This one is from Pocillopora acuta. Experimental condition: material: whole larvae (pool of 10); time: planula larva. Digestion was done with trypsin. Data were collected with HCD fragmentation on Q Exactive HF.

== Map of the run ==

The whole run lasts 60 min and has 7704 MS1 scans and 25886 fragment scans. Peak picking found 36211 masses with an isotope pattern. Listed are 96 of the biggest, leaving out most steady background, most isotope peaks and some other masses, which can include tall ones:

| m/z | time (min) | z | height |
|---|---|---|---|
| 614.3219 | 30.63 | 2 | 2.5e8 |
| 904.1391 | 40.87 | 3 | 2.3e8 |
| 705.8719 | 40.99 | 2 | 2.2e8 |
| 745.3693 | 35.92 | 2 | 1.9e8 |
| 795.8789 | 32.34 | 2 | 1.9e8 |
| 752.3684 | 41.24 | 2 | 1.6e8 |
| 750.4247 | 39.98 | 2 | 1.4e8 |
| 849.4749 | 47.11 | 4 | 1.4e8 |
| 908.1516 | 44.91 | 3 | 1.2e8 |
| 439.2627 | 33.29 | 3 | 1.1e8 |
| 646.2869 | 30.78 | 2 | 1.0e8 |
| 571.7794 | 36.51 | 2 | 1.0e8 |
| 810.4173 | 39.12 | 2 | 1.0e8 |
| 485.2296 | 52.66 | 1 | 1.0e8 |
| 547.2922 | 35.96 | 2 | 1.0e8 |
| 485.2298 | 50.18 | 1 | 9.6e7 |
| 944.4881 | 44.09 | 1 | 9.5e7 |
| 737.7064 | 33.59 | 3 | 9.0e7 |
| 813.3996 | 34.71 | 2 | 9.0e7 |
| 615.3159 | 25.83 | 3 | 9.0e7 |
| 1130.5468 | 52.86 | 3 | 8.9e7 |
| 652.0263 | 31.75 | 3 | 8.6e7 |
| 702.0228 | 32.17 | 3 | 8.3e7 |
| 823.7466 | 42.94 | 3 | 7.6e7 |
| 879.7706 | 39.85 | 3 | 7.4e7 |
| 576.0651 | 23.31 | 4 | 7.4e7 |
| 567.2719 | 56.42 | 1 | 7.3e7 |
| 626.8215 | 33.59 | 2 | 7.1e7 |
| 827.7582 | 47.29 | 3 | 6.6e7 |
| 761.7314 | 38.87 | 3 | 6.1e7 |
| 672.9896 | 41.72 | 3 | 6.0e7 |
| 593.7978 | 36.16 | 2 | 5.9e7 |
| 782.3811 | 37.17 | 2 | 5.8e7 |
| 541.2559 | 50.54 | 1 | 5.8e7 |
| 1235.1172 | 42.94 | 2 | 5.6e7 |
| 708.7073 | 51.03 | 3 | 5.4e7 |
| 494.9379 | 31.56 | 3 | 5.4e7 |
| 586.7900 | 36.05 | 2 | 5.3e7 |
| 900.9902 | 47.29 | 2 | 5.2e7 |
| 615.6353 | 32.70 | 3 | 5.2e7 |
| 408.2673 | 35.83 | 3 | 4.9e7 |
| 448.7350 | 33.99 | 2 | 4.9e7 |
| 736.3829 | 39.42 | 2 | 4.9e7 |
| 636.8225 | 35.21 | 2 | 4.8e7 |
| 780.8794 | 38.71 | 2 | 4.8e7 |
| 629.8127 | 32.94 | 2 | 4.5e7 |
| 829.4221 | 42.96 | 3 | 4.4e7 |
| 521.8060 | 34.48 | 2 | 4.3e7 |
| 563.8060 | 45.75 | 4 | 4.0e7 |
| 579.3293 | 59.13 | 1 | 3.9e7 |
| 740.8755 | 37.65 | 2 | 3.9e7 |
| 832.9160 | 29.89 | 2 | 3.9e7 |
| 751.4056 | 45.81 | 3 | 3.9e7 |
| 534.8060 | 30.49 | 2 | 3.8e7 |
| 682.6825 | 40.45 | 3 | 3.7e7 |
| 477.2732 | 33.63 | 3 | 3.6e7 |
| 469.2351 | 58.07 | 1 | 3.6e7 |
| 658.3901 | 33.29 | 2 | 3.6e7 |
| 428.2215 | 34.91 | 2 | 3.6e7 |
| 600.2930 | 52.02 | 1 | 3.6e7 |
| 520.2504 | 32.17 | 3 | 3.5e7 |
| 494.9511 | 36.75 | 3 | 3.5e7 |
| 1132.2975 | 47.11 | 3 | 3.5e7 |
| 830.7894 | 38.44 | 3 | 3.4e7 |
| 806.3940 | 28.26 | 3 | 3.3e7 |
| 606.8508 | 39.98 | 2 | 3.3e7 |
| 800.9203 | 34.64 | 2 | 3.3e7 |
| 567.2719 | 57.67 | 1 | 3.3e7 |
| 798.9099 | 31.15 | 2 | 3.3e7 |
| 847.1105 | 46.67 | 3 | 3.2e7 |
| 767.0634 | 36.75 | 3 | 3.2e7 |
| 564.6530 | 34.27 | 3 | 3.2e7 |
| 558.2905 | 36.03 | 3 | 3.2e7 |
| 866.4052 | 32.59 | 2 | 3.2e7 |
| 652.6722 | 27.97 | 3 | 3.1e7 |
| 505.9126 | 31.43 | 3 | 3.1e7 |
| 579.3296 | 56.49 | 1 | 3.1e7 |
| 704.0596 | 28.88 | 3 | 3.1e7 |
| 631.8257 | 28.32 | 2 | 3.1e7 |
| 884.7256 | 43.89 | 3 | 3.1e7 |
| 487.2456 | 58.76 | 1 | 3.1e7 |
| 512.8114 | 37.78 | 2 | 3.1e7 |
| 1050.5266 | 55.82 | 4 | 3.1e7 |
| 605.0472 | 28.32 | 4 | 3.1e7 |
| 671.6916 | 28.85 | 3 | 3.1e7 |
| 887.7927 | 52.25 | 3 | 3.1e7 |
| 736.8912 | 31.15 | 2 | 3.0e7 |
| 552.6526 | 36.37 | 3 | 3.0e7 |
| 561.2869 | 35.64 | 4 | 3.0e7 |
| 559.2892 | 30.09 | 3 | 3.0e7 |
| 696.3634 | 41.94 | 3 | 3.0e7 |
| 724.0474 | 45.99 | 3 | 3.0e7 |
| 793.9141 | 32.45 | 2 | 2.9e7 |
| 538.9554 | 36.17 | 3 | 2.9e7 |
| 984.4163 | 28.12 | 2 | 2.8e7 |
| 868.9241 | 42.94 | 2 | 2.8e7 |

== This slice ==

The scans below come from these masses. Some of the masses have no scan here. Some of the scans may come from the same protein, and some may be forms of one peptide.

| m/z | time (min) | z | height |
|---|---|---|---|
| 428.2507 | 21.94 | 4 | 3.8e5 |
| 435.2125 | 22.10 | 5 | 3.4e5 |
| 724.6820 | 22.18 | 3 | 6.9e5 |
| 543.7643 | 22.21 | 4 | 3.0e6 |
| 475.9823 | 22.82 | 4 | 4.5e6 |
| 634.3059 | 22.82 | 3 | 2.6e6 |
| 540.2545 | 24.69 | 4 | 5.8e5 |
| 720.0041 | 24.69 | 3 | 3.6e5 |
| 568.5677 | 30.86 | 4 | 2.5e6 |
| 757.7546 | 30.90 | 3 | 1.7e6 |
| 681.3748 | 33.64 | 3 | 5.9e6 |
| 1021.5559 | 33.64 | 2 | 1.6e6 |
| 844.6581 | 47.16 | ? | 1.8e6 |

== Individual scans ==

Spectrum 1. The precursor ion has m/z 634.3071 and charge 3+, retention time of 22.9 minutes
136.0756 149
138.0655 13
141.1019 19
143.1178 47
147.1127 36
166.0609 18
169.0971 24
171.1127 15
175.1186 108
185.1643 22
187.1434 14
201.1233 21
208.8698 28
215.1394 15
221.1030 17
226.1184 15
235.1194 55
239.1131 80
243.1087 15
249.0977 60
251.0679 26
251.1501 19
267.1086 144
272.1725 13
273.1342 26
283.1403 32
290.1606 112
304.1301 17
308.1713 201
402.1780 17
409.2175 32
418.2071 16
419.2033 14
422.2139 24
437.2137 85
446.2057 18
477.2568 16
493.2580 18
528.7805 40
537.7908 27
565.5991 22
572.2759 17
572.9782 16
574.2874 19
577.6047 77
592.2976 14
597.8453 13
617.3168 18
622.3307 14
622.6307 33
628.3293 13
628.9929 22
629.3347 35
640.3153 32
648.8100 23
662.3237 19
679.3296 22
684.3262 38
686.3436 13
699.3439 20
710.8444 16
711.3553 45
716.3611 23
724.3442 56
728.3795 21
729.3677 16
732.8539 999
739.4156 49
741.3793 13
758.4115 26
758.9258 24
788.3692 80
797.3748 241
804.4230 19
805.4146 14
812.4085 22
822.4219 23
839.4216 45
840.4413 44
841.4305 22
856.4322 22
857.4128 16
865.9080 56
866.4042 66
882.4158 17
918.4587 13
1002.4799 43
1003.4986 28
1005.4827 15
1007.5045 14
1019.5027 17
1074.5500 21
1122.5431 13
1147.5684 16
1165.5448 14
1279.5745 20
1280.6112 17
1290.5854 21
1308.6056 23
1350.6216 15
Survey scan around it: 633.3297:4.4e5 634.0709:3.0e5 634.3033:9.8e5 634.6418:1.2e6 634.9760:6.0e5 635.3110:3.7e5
Peak labels: 175.1186 -> y_1 +R, 728.3795 -> y_5, 856.4322 -> y_6 +Q, 1019.5027 -> y_7 +Y, 648.8100 -> y_9++ +NY, 684.3262 -> y_10++ +A, 732.8539 -> y_11++ +P, 797.3748 -> y_12++ +E, 865.9080 -> y_13++ +H, 577.6047 -> y_13+++, 171.1127 -> b_2 +GL, 308.1713 -> b_3 +H, 437.2137 -> b_4 +E, 882.4158 -> b_8, 477.2568 -> y_3-NH3, 640.3153 -> y_4-NH3, 711.3553 -> y_5-NH3, 839.4216 -> y_6-NH3, 1002.4799 -> y_7-NH3, 1165.5448 -> y_8-NH3, 1279.5745 -> y_9-NH3, 1350.6216 -> y_10-NH3, 724.3442 -> y_11-NH3++, 788.3692 -> y_12-H2O++, 290.1606 -> b_3-H2O, 419.2033 -> b_4-H2O, 143.1178 -> a_2, 409.2175 -> a_4, 141.1019 -> PA-CO internal, 169.0971 -> PA internal, 239.1131 -> HE-CO internal, 249.0977 -> HE-H2O internal, 251.1501 -> LH internal, 267.1086 -> HE internal, 283.1403 -> PAN internal, 446.2057 -> PANY internal, 136.0756 -> Y immonium, 866.4042 -> y_13++ iso1
Suggested sequence: GLHEPANYYQAYYRR (confidence 0.99)

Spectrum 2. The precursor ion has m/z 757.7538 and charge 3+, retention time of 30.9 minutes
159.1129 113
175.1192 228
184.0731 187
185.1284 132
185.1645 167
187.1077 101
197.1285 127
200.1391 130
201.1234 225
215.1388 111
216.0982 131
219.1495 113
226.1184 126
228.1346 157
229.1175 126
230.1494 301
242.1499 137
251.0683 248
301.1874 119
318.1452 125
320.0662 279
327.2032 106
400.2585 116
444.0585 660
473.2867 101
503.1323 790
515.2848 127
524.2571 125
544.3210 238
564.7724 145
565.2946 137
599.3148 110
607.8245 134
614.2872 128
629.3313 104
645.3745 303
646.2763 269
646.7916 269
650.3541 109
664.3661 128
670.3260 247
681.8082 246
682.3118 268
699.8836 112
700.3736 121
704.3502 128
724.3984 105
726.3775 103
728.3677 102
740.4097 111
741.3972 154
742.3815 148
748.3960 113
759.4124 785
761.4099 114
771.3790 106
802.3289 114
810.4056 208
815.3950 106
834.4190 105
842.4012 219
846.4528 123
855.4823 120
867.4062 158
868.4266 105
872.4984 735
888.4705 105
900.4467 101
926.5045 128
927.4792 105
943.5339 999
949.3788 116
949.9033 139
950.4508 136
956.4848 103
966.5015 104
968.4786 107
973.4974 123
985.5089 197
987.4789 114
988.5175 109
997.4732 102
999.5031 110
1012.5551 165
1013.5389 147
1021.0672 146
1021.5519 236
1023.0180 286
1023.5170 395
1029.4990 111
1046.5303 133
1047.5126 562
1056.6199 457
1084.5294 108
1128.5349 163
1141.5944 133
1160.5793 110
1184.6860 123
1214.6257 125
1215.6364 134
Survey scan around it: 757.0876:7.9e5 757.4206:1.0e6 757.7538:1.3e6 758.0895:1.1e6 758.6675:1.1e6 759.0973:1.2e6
Peak labels: 175.1192 -> y_1 +R, 473.2867 -> y_4 +QLG, 544.3210 -> y_5 +A, 645.3745 -> y_6 +T, 759.4124 -> y_7 +N, 872.4984 -> y_8 +L, 943.5339 -> y_9 +A, 1056.6199 -> y_10 +I, 1184.6860 -> y_11 +Q, 1021.0672 -> y_19++, 230.1494 -> b_2 +TK, 301.1874 -> b_3 +A, 400.2585 -> b_4 +V, 515.2848 -> b_5 +D, 629.3313 -> b_6 +N, 973.4974 -> b_9 +KTD, 607.8245 -> b_11++ +LQ, 664.3661 -> b_12++ +I, 699.8836 -> b_13++ +A, 741.3972 -> y_7-H2O, 742.3815 -> y_7-NH3, 926.5045 -> y_9-NH3, 1012.5551 -> y_19-NH3++, 599.3148 -> b_11-NH3++
Suggested sequence: TKAVDNKTDLQIALNTAQLGR with an M+1 precursor (confidence 0.99)

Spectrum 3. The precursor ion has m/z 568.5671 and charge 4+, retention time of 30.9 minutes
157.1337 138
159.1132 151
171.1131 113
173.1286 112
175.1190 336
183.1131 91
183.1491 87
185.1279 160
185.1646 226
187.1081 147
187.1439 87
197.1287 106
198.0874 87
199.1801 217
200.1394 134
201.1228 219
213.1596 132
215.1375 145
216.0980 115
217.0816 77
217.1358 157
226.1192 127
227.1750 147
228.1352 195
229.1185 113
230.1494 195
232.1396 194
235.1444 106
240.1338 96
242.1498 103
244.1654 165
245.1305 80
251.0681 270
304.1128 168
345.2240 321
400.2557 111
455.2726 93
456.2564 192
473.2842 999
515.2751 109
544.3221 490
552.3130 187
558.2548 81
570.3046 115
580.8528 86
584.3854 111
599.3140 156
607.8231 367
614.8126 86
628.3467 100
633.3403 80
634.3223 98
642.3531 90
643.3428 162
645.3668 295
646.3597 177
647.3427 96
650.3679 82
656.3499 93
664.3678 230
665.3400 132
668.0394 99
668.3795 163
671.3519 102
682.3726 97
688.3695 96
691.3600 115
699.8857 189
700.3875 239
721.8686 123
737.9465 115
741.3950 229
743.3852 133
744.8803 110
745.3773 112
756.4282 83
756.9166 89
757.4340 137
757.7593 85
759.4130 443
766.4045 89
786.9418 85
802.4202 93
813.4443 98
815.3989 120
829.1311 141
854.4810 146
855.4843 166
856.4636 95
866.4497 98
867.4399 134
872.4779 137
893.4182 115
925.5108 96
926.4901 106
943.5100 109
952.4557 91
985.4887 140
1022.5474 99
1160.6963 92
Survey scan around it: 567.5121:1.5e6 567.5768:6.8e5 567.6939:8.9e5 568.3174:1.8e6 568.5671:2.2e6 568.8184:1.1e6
Peak labels: 175.1190 -> y_1 +R, 232.1396 -> y_2 +G, 345.2240 -> y_3 +L, 473.2842 -> y_4 +Q, 544.3221 -> y_5 +A, 645.3668 -> y_6 +T, 759.4130 -> y_7 +N, 230.1494 -> b_2 +TK, 400.2557 -> b_4 +AV, 515.2751 -> b_5 +D, 757.4340 -> b_7 +NK, 607.8231 -> b_11++, 664.3678 -> b_12++ +I, 699.8857 -> b_13++ +A, 756.4282 -> b_14++ +L, 813.4443 -> b_15++ +N, 455.2726 -> y_4-H2O, 456.2564 -> y_4-NH3, 628.3467 -> y_6-NH3, 741.3950 -> y_7-H2O, 854.4810 -> y_8-H2O, 855.4843 -> y_8-NH3, 925.5108 -> y_9-H2O, 926.4901 -> y_9-NH3, 599.3140 -> b_11-NH3++, 691.3600 -> b_13-NH3++, 700.3875 -> b_13++ iso1
Suggested sequence: TKAVDNKTDLQIALNTAQLGR with an M+1 precursor (confidence 0.99)

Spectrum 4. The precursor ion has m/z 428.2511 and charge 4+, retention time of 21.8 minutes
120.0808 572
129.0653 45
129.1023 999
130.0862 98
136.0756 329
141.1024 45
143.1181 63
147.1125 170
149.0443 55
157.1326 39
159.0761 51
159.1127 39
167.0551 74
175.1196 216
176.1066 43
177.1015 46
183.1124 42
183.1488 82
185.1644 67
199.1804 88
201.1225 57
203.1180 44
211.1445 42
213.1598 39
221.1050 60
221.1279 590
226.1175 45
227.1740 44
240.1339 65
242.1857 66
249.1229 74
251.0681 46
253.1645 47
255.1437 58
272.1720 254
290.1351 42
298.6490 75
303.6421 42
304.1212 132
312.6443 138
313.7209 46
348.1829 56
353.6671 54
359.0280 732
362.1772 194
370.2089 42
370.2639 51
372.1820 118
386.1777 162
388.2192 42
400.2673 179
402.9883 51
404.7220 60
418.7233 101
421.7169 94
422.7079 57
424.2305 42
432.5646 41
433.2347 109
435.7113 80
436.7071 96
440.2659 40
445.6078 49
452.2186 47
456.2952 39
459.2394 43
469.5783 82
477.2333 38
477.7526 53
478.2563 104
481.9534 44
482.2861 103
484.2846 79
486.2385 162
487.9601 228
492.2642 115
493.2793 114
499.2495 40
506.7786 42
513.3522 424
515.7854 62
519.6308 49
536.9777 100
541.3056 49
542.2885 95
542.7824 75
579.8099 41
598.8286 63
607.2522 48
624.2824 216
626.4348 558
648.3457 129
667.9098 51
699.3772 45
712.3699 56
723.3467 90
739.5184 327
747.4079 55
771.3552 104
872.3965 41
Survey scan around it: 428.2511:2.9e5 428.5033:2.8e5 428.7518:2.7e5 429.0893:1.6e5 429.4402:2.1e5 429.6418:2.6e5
Peak labels: 175.1196 -> y_1 +R, 272.1720 -> y_2 +P, 400.2673 -> y_3 +K, 513.3522 -> y_4 +L, 626.4348 -> y_5 +I, 313.7209 -> y_5++, 739.5184 -> y_6 +I, 370.2639 -> y_6++, 487.9601 -> y_12+++, 536.9777 -> y_13+++ +F, 402.9883 -> y_13++++, 249.1229 -> b_2 +TF, 872.3965 -> b_7, 436.7071 -> b_7++, 486.2385 -> b_8++ +V, 542.7824 -> b_9++ +I, 255.1437 -> y_2-NH3, 477.2333 -> b_8-H2O++, 221.1279 -> a_2, 120.0808 -> F immonium
Suggested sequence: TFQDRSHVIILKPR (confidence 0.55); TFQDRSHVIIIKPR (confidence 0.25); TFQDRSHVILLKPR (confidence 0.15)

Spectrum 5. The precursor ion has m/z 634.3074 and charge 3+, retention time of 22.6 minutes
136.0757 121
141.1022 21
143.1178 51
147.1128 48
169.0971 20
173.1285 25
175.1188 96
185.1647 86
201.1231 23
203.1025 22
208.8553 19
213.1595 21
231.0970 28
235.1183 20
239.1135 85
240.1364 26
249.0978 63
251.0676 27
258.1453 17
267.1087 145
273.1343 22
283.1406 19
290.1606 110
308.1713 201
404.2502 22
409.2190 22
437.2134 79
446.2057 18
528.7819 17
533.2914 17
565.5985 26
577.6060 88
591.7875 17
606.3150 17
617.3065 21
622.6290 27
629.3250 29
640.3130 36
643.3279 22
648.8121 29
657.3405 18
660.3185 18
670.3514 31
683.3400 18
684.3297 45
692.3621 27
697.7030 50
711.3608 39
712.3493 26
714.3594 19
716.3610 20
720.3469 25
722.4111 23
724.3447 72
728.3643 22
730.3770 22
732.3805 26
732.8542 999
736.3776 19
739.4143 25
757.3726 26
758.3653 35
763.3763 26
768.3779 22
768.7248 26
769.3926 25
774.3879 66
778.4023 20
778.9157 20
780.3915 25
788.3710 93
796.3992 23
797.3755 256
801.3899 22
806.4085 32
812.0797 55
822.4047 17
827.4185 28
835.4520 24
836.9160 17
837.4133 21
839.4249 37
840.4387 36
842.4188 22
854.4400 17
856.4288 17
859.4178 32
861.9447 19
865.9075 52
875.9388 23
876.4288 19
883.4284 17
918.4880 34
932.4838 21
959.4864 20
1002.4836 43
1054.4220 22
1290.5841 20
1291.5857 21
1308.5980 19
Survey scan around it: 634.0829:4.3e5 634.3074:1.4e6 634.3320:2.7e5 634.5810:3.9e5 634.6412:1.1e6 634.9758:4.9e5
Same precursor as scan 1 and at about the same time. Shared peaks include that scan's b_4, y_1, y_9++, y_10++, y_11++, y_12++, y_13++ and y_13+++.
Peak labels: 175.1188 -> y_1 +R, 657.3405 -> y_4 +YYR, 591.7875 -> y_8++, 648.8121 -> y_9++ +N, 684.3297 -> y_10++ +A, 732.8542 -> y_11++ +P, 797.3755 -> y_12++ +E, 865.9075 -> y_13++ +H, 577.6060 -> y_13+++, 308.1713 -> b_3 +GLH, 437.2134 -> b_4 +E, 640.3130 -> y_4-NH3, 711.3608 -> y_5-NH3, 1002.4836 -> y_7-NH3, 724.3447 -> y_11-NH3++, 788.3710 -> y_12-H2O++, 290.1606 -> b_3-H2O, 143.1178 -> a_2, 409.2190 -> a_4, 141.1022 -> PA-CO internal, 169.0971 -> PA internal, 239.1135 -> HE-CO internal, 249.0978 -> HE-H2O internal, 267.1087 -> HE internal, 283.1406 -> PAN internal, 446.2057 -> PANY internal, 136.0757 -> Y immonium
Suggested sequence: GLHEPANYYQAYYRR (confidence 0.99)

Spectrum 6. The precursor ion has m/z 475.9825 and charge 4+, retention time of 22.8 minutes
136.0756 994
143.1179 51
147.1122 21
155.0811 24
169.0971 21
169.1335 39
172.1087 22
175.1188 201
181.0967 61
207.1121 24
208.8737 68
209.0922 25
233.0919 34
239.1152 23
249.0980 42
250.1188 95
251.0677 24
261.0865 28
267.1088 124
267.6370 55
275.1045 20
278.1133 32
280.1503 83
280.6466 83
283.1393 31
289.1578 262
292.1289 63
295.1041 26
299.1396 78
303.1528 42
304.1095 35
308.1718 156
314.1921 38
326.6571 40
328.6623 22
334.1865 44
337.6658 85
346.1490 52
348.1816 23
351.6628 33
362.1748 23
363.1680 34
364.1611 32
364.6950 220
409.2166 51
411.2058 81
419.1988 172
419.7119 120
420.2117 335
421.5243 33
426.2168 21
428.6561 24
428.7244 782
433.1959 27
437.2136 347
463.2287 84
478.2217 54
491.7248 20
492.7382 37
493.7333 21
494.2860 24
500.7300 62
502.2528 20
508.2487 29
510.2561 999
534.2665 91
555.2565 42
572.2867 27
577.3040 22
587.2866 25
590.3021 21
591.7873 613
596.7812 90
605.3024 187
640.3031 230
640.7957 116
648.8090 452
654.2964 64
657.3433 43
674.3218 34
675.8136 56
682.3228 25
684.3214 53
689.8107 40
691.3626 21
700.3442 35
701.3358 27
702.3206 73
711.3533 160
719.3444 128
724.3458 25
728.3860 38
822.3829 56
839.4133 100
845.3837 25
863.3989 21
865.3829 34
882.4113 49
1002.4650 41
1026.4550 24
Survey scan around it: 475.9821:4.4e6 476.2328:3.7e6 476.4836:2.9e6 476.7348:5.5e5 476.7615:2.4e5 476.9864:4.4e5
The same neutral mass as scan 5, in a different charge state and at about the same time. Recurring here: scan 5's b_3, b_4, y_1, y_4, y_8++, y_9++ and y_10++.
Peak labels: 175.1188 -> y_1 +R, 494.2860 -> y_3 +YR, 657.3433 -> y_4 +Y, 728.3860 -> y_5 +A, 364.6950 -> y_5++, 428.7244 -> y_6++ +Q, 510.2561 -> y_7++ +Y, 591.7873 -> y_8++ +Y, 648.8090 -> y_9++ +N, 684.3214 -> y_10++ +A, 308.1718 -> b_3 +GLH, 437.2136 -> b_4 +E, 534.2665 -> b_5 +P, 267.6370 -> b_5++, 605.3024 -> b_6 +A, 303.1528 -> b_6++, 719.3444 -> b_7 +N, 882.4113 -> b_8 +Y, 314.1921 -> y_2-NH3, 711.3533 -> y_5-NH3, 839.4133 -> y_6-NH3, 420.2117 -> y_6-NH3++, 675.8136 -> y_10-NH3++, 724.3458 -> y_11-NH3++, 419.1988 -> b_4-H2O, 701.3358 -> b_7-H2O, 702.3206 -> b_7-NH3, 351.6628 -> b_7-NH3++, 865.3829 -> b_8-NH3, 433.1959 -> b_8-NH3++, 143.1179 -> a_2, 409.2166 -> a_4, 169.0971 -> PA internal, 239.1152 -> HE-CO internal, 249.0980 -> HE-H2O internal, 250.1188 -> NY-CO internal, 267.1088 -> HE internal, 278.1133 -> NY internal, 283.1393 -> PAN internal, 292.1289 -> YQ internal, 346.1490 -> HEP-H2O internal, 363.1680 -> YQA internal, 364.1611 -> HEP internal, 136.0756 -> Y immonium
Suggested sequence: GLHEPANYYQAYYRR (confidence 0.99)

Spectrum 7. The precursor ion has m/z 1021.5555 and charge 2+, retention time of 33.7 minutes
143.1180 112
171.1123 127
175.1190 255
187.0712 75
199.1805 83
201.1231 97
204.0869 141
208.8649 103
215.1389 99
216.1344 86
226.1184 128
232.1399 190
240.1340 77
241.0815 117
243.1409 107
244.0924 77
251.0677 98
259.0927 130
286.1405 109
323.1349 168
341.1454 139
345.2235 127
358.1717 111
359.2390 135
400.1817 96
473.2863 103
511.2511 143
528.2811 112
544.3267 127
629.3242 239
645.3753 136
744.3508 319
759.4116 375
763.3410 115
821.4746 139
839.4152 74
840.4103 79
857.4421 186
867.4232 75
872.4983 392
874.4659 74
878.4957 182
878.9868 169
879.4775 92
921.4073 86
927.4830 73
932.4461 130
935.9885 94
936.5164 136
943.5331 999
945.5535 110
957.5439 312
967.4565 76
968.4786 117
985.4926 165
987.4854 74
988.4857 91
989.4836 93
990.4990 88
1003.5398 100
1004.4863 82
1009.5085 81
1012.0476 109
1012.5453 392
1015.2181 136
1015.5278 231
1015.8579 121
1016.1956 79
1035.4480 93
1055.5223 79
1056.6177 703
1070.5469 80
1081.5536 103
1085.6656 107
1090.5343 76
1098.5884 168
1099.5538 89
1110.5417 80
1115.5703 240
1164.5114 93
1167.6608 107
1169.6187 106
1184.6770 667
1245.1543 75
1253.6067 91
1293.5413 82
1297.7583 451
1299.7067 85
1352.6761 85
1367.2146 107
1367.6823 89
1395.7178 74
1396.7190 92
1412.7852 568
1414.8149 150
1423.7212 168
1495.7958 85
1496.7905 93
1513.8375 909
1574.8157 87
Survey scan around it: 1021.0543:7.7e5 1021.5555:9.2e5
Peak labels: 175.1190 -> y_1 +R, 232.1399 -> y_2 +G, 345.2235 -> y_3 +L, 473.2863 -> y_4 +Q, 544.3267 -> y_5 +A, 645.3753 -> y_6 +T, 759.4116 -> y_7 +N, 872.4983 -> y_8 +L, 943.5331 -> y_9 +A, 1056.6177 -> y_10 +I, 1184.6770 -> y_11 +Q, 1297.7583 -> y_12 +L, 1412.7852 -> y_13 +D, 1513.8375 -> y_14 +T, 821.4746 -> y_15++ +K, 878.4957 -> y_16++ +N, 935.9885 -> y_17++ +D, 171.1123 -> b_2 +AV, 286.1405 -> b_3 +D, 400.1817 -> b_4 +N, 528.2811 -> b_5 +K, 629.3242 -> b_6 +T, 744.3508 -> b_7 +D, 857.4421 -> b_8 +L, 985.4926 -> b_9 +Q, 1098.5884 -> b_10 +I, 1169.6187 -> b_11 +A, 1396.7190 -> b_13 +LN, 1167.6608 -> y_11-NH3, 1495.7958 -> y_14-H2O, 1496.7905 -> y_14-NH3, 927.4830 -> y_17-NH3++, 511.2511 -> b_5-NH3, 839.4152 -> b_8-H2O, 840.4103 -> b_8-NH3, 968.4786 -> b_9-NH3, 1081.5536 -> b_10-NH3, 143.1180 -> a_2, 1012.0476 -> parent-H2O++, 1012.5453 -> parent-NH3++, 358.1717 -> DNK internal
Suggested sequence: AVDNKTDLQIALNTAQLGR with an M+1 precursor (confidence 0.99)

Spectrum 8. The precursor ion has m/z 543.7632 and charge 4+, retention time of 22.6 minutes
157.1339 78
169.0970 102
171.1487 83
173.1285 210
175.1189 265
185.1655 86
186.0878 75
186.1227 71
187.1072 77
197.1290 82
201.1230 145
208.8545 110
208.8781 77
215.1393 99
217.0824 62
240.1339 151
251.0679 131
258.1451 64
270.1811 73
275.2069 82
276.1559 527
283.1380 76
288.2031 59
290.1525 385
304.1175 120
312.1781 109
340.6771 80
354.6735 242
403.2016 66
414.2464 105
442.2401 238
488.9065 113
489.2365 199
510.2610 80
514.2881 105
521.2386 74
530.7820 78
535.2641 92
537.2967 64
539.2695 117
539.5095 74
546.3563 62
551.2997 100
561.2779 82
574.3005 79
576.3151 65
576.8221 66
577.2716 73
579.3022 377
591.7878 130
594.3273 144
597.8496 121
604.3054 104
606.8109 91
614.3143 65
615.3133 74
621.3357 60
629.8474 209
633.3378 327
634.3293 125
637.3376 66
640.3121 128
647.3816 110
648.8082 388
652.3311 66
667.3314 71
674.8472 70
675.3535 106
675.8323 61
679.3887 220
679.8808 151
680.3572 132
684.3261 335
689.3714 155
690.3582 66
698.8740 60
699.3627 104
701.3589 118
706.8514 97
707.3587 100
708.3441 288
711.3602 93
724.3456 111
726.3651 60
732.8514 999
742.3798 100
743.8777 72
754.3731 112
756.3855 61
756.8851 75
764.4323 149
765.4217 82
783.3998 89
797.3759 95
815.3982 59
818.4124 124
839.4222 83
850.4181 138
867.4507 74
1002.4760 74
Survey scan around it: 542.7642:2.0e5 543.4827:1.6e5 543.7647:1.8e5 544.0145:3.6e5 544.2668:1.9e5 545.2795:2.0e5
Compared with scan 6, this peptide measures about 271.12 Da heavier. Shared peaks include scan 6's y_1, y_7++, y_8++, y_9++ and y_10++. Moved by the same mass, divided by the ion's charge: scan 6's b_3 to 579.3022 (b_5 here), b_4 to 708.3441 (b_6 here), b_5++ to 403.2016 (b_7++ here).
Peak labels: 175.1189 -> y_1 +R, 510.2610 -> y_7++, 591.7878 -> y_8++ +Y, 648.8082 -> y_9++ +N, 684.3261 -> y_10++ +A, 732.8514 -> y_11++ +P, 488.9065 -> y_11+++, 797.3759 -> y_12++ +E, 442.2401 -> b_4, 579.3022 -> b_5 +H, 290.1525 -> b_5++, 708.3441 -> b_6 +E, 354.6735 -> b_6++, 403.2016 -> b_7++ +P, 577.2716 -> b_10++ +ANY, 640.3121 -> y_4-NH3, 711.3602 -> y_5-NH3, 839.4222 -> y_6-NH3, 1002.4760 -> y_7-NH3, 724.3456 -> y_11-NH3++, 414.2464 -> a_4, 539.2695 -> parent-H2O++++, 539.5095 -> parent-NH3++++, 283.1380 -> PAN internal, 489.2365 -> y_11+++ iso1
Suggested sequence: DRGLHEPANYYQAYYRR (confidence 0.99)

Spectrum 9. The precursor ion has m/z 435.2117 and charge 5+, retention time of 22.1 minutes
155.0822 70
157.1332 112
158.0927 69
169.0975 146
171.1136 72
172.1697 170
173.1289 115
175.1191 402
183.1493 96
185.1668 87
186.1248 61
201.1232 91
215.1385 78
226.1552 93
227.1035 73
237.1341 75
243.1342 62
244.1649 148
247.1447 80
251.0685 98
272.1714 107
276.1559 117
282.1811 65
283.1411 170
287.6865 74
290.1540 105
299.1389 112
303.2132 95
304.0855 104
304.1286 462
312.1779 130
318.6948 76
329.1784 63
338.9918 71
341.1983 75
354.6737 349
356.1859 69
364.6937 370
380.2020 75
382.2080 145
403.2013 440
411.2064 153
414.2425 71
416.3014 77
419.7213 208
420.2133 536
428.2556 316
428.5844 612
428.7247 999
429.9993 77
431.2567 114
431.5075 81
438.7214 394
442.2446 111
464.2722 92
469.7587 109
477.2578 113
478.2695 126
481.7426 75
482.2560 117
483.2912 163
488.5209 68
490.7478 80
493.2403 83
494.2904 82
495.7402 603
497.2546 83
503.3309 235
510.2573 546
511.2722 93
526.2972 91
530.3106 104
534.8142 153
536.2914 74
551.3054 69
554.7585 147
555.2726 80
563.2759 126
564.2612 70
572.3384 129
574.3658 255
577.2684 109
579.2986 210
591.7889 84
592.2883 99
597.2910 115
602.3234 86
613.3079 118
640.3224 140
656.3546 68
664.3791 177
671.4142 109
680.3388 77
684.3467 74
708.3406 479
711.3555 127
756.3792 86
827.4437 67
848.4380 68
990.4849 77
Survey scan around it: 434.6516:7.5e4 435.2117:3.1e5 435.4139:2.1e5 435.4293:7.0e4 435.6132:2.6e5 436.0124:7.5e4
Same neutral mass as scan 8, in a different charge state. The peaks in common include that scan's b_5++, b_6, b_6++, b_7++, b_10++, y_1, y_7++ and y_8++.
Peak labels: 175.1191 -> y_1 +R, 494.2904 -> y_3 +YR, 329.1784 -> y_4++ +Y, 364.6937 -> y_5++ +A, 428.7247 -> y_6++ +Q, 510.2573 -> y_7++ +Y, 591.7889 -> y_8++ +Y, 442.2446 -> b_4, 579.2986 -> b_5 +H, 290.1540 -> b_5++, 708.3406 -> b_6 +E, 354.6737 -> b_6++, 403.2013 -> b_7++ +P, 438.7214 -> b_8++ +A, 990.4849 -> b_9 +N, 495.7402 -> b_9++, 577.2684 -> b_10++ +Y, 158.0927 -> y_1-NH3, 477.2578 -> y_3-NH3, 640.3224 -> y_4-NH3, 711.3555 -> y_5-NH3, 356.1859 -> y_5-NH3++, 420.2133 -> y_6-NH3++, 551.3054 -> a_5, 169.0975 -> PA internal, 171.1136 -> GL internal, 227.1035 -> EP internal, 283.1411 -> PAN internal, 464.2722 -> RGLH internal, 592.2883 -> y_8++ iso1
Suggested sequence: DRGLHEPANYYQAYYRR (confidence 0.99)

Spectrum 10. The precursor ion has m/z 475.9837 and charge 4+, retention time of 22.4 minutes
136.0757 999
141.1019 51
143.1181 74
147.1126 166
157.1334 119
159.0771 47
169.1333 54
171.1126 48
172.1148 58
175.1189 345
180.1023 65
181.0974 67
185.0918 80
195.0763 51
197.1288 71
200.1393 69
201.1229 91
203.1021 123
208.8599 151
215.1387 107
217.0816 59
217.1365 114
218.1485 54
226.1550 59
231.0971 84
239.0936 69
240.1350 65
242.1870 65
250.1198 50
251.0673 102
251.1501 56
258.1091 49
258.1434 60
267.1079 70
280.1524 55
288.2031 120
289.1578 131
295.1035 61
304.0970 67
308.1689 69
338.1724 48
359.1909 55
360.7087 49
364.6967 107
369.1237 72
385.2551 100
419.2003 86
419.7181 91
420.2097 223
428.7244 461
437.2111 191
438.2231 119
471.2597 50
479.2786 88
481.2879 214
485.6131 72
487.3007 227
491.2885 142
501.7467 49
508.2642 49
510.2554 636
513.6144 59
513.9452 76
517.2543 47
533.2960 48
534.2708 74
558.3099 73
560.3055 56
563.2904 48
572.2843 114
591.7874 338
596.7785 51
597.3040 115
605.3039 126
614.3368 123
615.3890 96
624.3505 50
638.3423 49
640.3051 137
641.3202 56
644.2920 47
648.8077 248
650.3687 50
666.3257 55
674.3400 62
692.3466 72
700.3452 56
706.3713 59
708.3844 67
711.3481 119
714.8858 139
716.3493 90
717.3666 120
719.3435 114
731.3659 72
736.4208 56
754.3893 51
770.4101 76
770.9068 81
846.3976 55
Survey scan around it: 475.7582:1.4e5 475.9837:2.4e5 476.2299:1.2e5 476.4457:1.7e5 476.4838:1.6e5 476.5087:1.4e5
The same precursor as scan 6 and at about the same time. The peaks in common include that scan's b_6, b_7, y_1, y_5++, y_6++, y_7++, y_8++ and y_9++.
Peak labels: 175.1189 -> y_1 +R, 364.6967 -> y_5++, 428.7244 -> y_6++ +Q, 510.2554 -> y_7++ +Y, 591.7874 -> y_8++ +Y, 648.8077 -> y_9++ +N, 171.1126 -> b_2 +GL, 308.1689 -> b_3 +H, 437.2111 -> b_4 +E, 534.2708 -> b_5 +P, 605.3039 -> b_6 +A, 719.3435 -> b_7 +N, 420.2097 -> y_6-NH3++, 501.7467 -> y_7-NH3++, 419.2003 -> b_4-H2O, 143.1181 -> a_2, 251.1501 -> LH internal, 267.1079 -> HE internal, 136.0757 -> Y immonium
Suggested sequence: GLHEPANYYQAYYRR (confidence 0.99)

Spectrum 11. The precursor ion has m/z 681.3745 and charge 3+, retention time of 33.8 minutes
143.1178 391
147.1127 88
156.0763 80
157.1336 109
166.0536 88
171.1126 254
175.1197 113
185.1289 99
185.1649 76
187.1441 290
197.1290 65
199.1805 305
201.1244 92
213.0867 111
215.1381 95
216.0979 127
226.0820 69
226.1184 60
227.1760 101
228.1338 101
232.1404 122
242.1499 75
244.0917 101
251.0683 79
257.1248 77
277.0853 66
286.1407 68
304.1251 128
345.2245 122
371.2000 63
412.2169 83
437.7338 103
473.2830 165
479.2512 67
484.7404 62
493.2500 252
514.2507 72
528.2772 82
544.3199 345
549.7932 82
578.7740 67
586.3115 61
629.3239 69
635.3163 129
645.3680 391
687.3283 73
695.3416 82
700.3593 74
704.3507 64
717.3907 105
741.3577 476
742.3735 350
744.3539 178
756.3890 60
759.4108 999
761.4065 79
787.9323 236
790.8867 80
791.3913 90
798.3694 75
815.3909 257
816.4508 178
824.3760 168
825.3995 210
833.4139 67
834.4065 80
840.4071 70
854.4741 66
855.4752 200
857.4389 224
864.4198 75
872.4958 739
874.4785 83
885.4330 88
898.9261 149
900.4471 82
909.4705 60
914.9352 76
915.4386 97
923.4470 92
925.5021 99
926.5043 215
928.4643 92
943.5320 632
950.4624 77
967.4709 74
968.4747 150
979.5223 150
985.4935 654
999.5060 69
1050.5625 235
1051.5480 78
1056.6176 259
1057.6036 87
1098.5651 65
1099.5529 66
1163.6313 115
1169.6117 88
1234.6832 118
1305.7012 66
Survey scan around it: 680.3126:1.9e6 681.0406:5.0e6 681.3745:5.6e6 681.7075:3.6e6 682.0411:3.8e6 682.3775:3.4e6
Peak labels: 175.1197 -> y_1 +R, 232.1404 -> y_2 +G, 345.2245 -> y_3 +L, 473.2830 -> y_4 +Q, 544.3199 -> y_5 +A, 645.3680 -> y_6 +T, 759.4108 -> y_7 +N, 872.4958 -> y_8 +L, 943.5320 -> y_9 +A, 1056.6176 -> y_10 +I, 171.1126 -> b_2 +AV, 286.1407 -> b_3 +D, 528.2772 -> b_5 +NK, 629.3239 -> b_6 +T, 744.3539 -> b_7 +D, 857.4389 -> b_8 +L, 985.4935 -> b_9 +Q, 493.2500 -> b_9++, 549.7932 -> b_10++ +I, 1169.6117 -> b_11 +A, 371.2000 -> y_7-H2O++, 855.4752 -> y_8-NH3, 926.5043 -> y_9-NH3, 840.4071 -> b_8-NH3, 968.4747 -> b_9-NH3, 484.7404 -> b_9-NH3++, 143.1178 -> a_2, 157.1336 -> IA-CO internal, 185.1289 -> IA internal, 216.0979 -> NT internal, 228.1338 -> LN internal, 242.1499 -> LQ internal
Suggested sequence: AVDNKTDLQIALNTAQLGR with an M+1 precursor (confidence 0.99)

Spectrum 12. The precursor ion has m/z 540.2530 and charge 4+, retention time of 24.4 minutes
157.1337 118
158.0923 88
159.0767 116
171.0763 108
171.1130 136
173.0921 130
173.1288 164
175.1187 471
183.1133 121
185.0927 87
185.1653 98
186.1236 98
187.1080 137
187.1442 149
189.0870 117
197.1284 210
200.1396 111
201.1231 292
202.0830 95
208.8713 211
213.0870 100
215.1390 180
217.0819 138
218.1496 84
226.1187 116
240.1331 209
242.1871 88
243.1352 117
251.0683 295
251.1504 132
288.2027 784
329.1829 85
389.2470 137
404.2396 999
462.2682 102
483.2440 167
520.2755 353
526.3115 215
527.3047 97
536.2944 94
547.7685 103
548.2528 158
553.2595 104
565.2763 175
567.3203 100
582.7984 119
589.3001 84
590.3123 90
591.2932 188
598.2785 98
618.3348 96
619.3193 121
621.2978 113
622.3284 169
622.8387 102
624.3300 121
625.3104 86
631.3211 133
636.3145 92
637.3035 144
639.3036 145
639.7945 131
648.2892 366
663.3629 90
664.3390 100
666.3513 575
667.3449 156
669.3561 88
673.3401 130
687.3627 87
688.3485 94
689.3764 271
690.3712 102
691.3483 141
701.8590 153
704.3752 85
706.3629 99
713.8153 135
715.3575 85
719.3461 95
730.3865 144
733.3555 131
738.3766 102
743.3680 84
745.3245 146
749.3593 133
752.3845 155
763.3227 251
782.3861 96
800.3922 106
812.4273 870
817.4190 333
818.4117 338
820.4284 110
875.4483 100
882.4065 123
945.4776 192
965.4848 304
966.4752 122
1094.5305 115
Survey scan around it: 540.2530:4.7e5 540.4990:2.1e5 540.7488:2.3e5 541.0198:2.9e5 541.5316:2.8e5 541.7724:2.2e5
Peak labels: 175.1187 -> y_1 +R, 288.2027 -> y_2 +I, 389.2470 -> y_3 +T, 526.3115 -> y_4 +H, 689.3764 -> y_5 +Y, 818.4117 -> y_6 +E, 965.4848 -> y_7 +F, 483.2440 -> y_7++, 1094.5305 -> y_8 +E, 547.7685 -> y_8++, 591.2932 -> y_9++ +S, 648.2892 -> b_6, 763.3227 -> b_7 +D, 158.0923 -> y_1-NH3, 186.1236 -> y_3-H2O++, 800.3922 -> y_6-H2O, 639.3036 -> y_10-H2O++, 639.7945 -> y_10-NH3++, 240.1331 -> b_2-H2O, 745.3245 -> b_7-H2O
Suggested sequence: EKMATSDVNSEFEYHTIR with an M+1 precursor (confidence 0.95)

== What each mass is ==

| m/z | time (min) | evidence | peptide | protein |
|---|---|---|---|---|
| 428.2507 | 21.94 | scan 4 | TFQDRSHVIILKPR (I or L uncertain) | Protein DD3-3 (A0A3M6V6G1) |
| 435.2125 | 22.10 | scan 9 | DRGLHEPANYYQAYYRR | Protein DD3-3 (A0A3M6V6G1) |
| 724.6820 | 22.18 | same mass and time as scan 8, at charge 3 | DRGLHEPANYYQAYYRR | Protein DD3-3 (A0A3M6V6G1) |
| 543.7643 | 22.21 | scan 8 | DRGLHEPANYYQAYYRR | Protein DD3-3 (A0A3M6V6G1) |
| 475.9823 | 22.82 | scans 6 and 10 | GLHEPANYYQAYYRR | Protein DD3-3 (A0A3M6V6G1) |
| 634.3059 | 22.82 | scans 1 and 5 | GLHEPANYYQAYYRR | Protein DD3-3 (A0A3M6V6G1) |
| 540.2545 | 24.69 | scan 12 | EKMATSDVNSEFEYHTIR with an M+1 precursor | Protein DD3-3 (A0A3M6V6G1) |
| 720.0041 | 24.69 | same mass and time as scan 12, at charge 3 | EKMATSDVNSEFEYHTIR with an M+1 precursor | Protein DD3-3 (A0A3M6V6G1) |
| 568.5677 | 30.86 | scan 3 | TKAVDNKTDLQIALNTAQLGR with an M+1 precursor | Protein DD3-3 (A0A3M6V6G1) |
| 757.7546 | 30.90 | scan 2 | TKAVDNKTDLQIALNTAQLGR with an M+1 precursor | Protein DD3-3 (A0A3M6V6G1) |
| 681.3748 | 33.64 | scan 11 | AVDNKTDLQIALNTAQLGR with an M+1 precursor | Protein DD3-3 (A0A3M6V6G1) |
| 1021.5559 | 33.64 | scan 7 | AVDNKTDLQIALNTAQLGR with an M+1 precursor | Protein DD3-3 (A0A3M6V6G1) |
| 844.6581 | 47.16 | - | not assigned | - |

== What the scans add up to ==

- Scans 1, 2, 3, 4, 5, 6, 7, 8, 9, 10, 11 and 12: 6 peptides of Protein DD3-3 (pdam_00003549, A0A3M6V6G1, Pocillopora damicornis). These scans cover residues 513-529, 597-631 and 1586-1603 of its 2083 residues.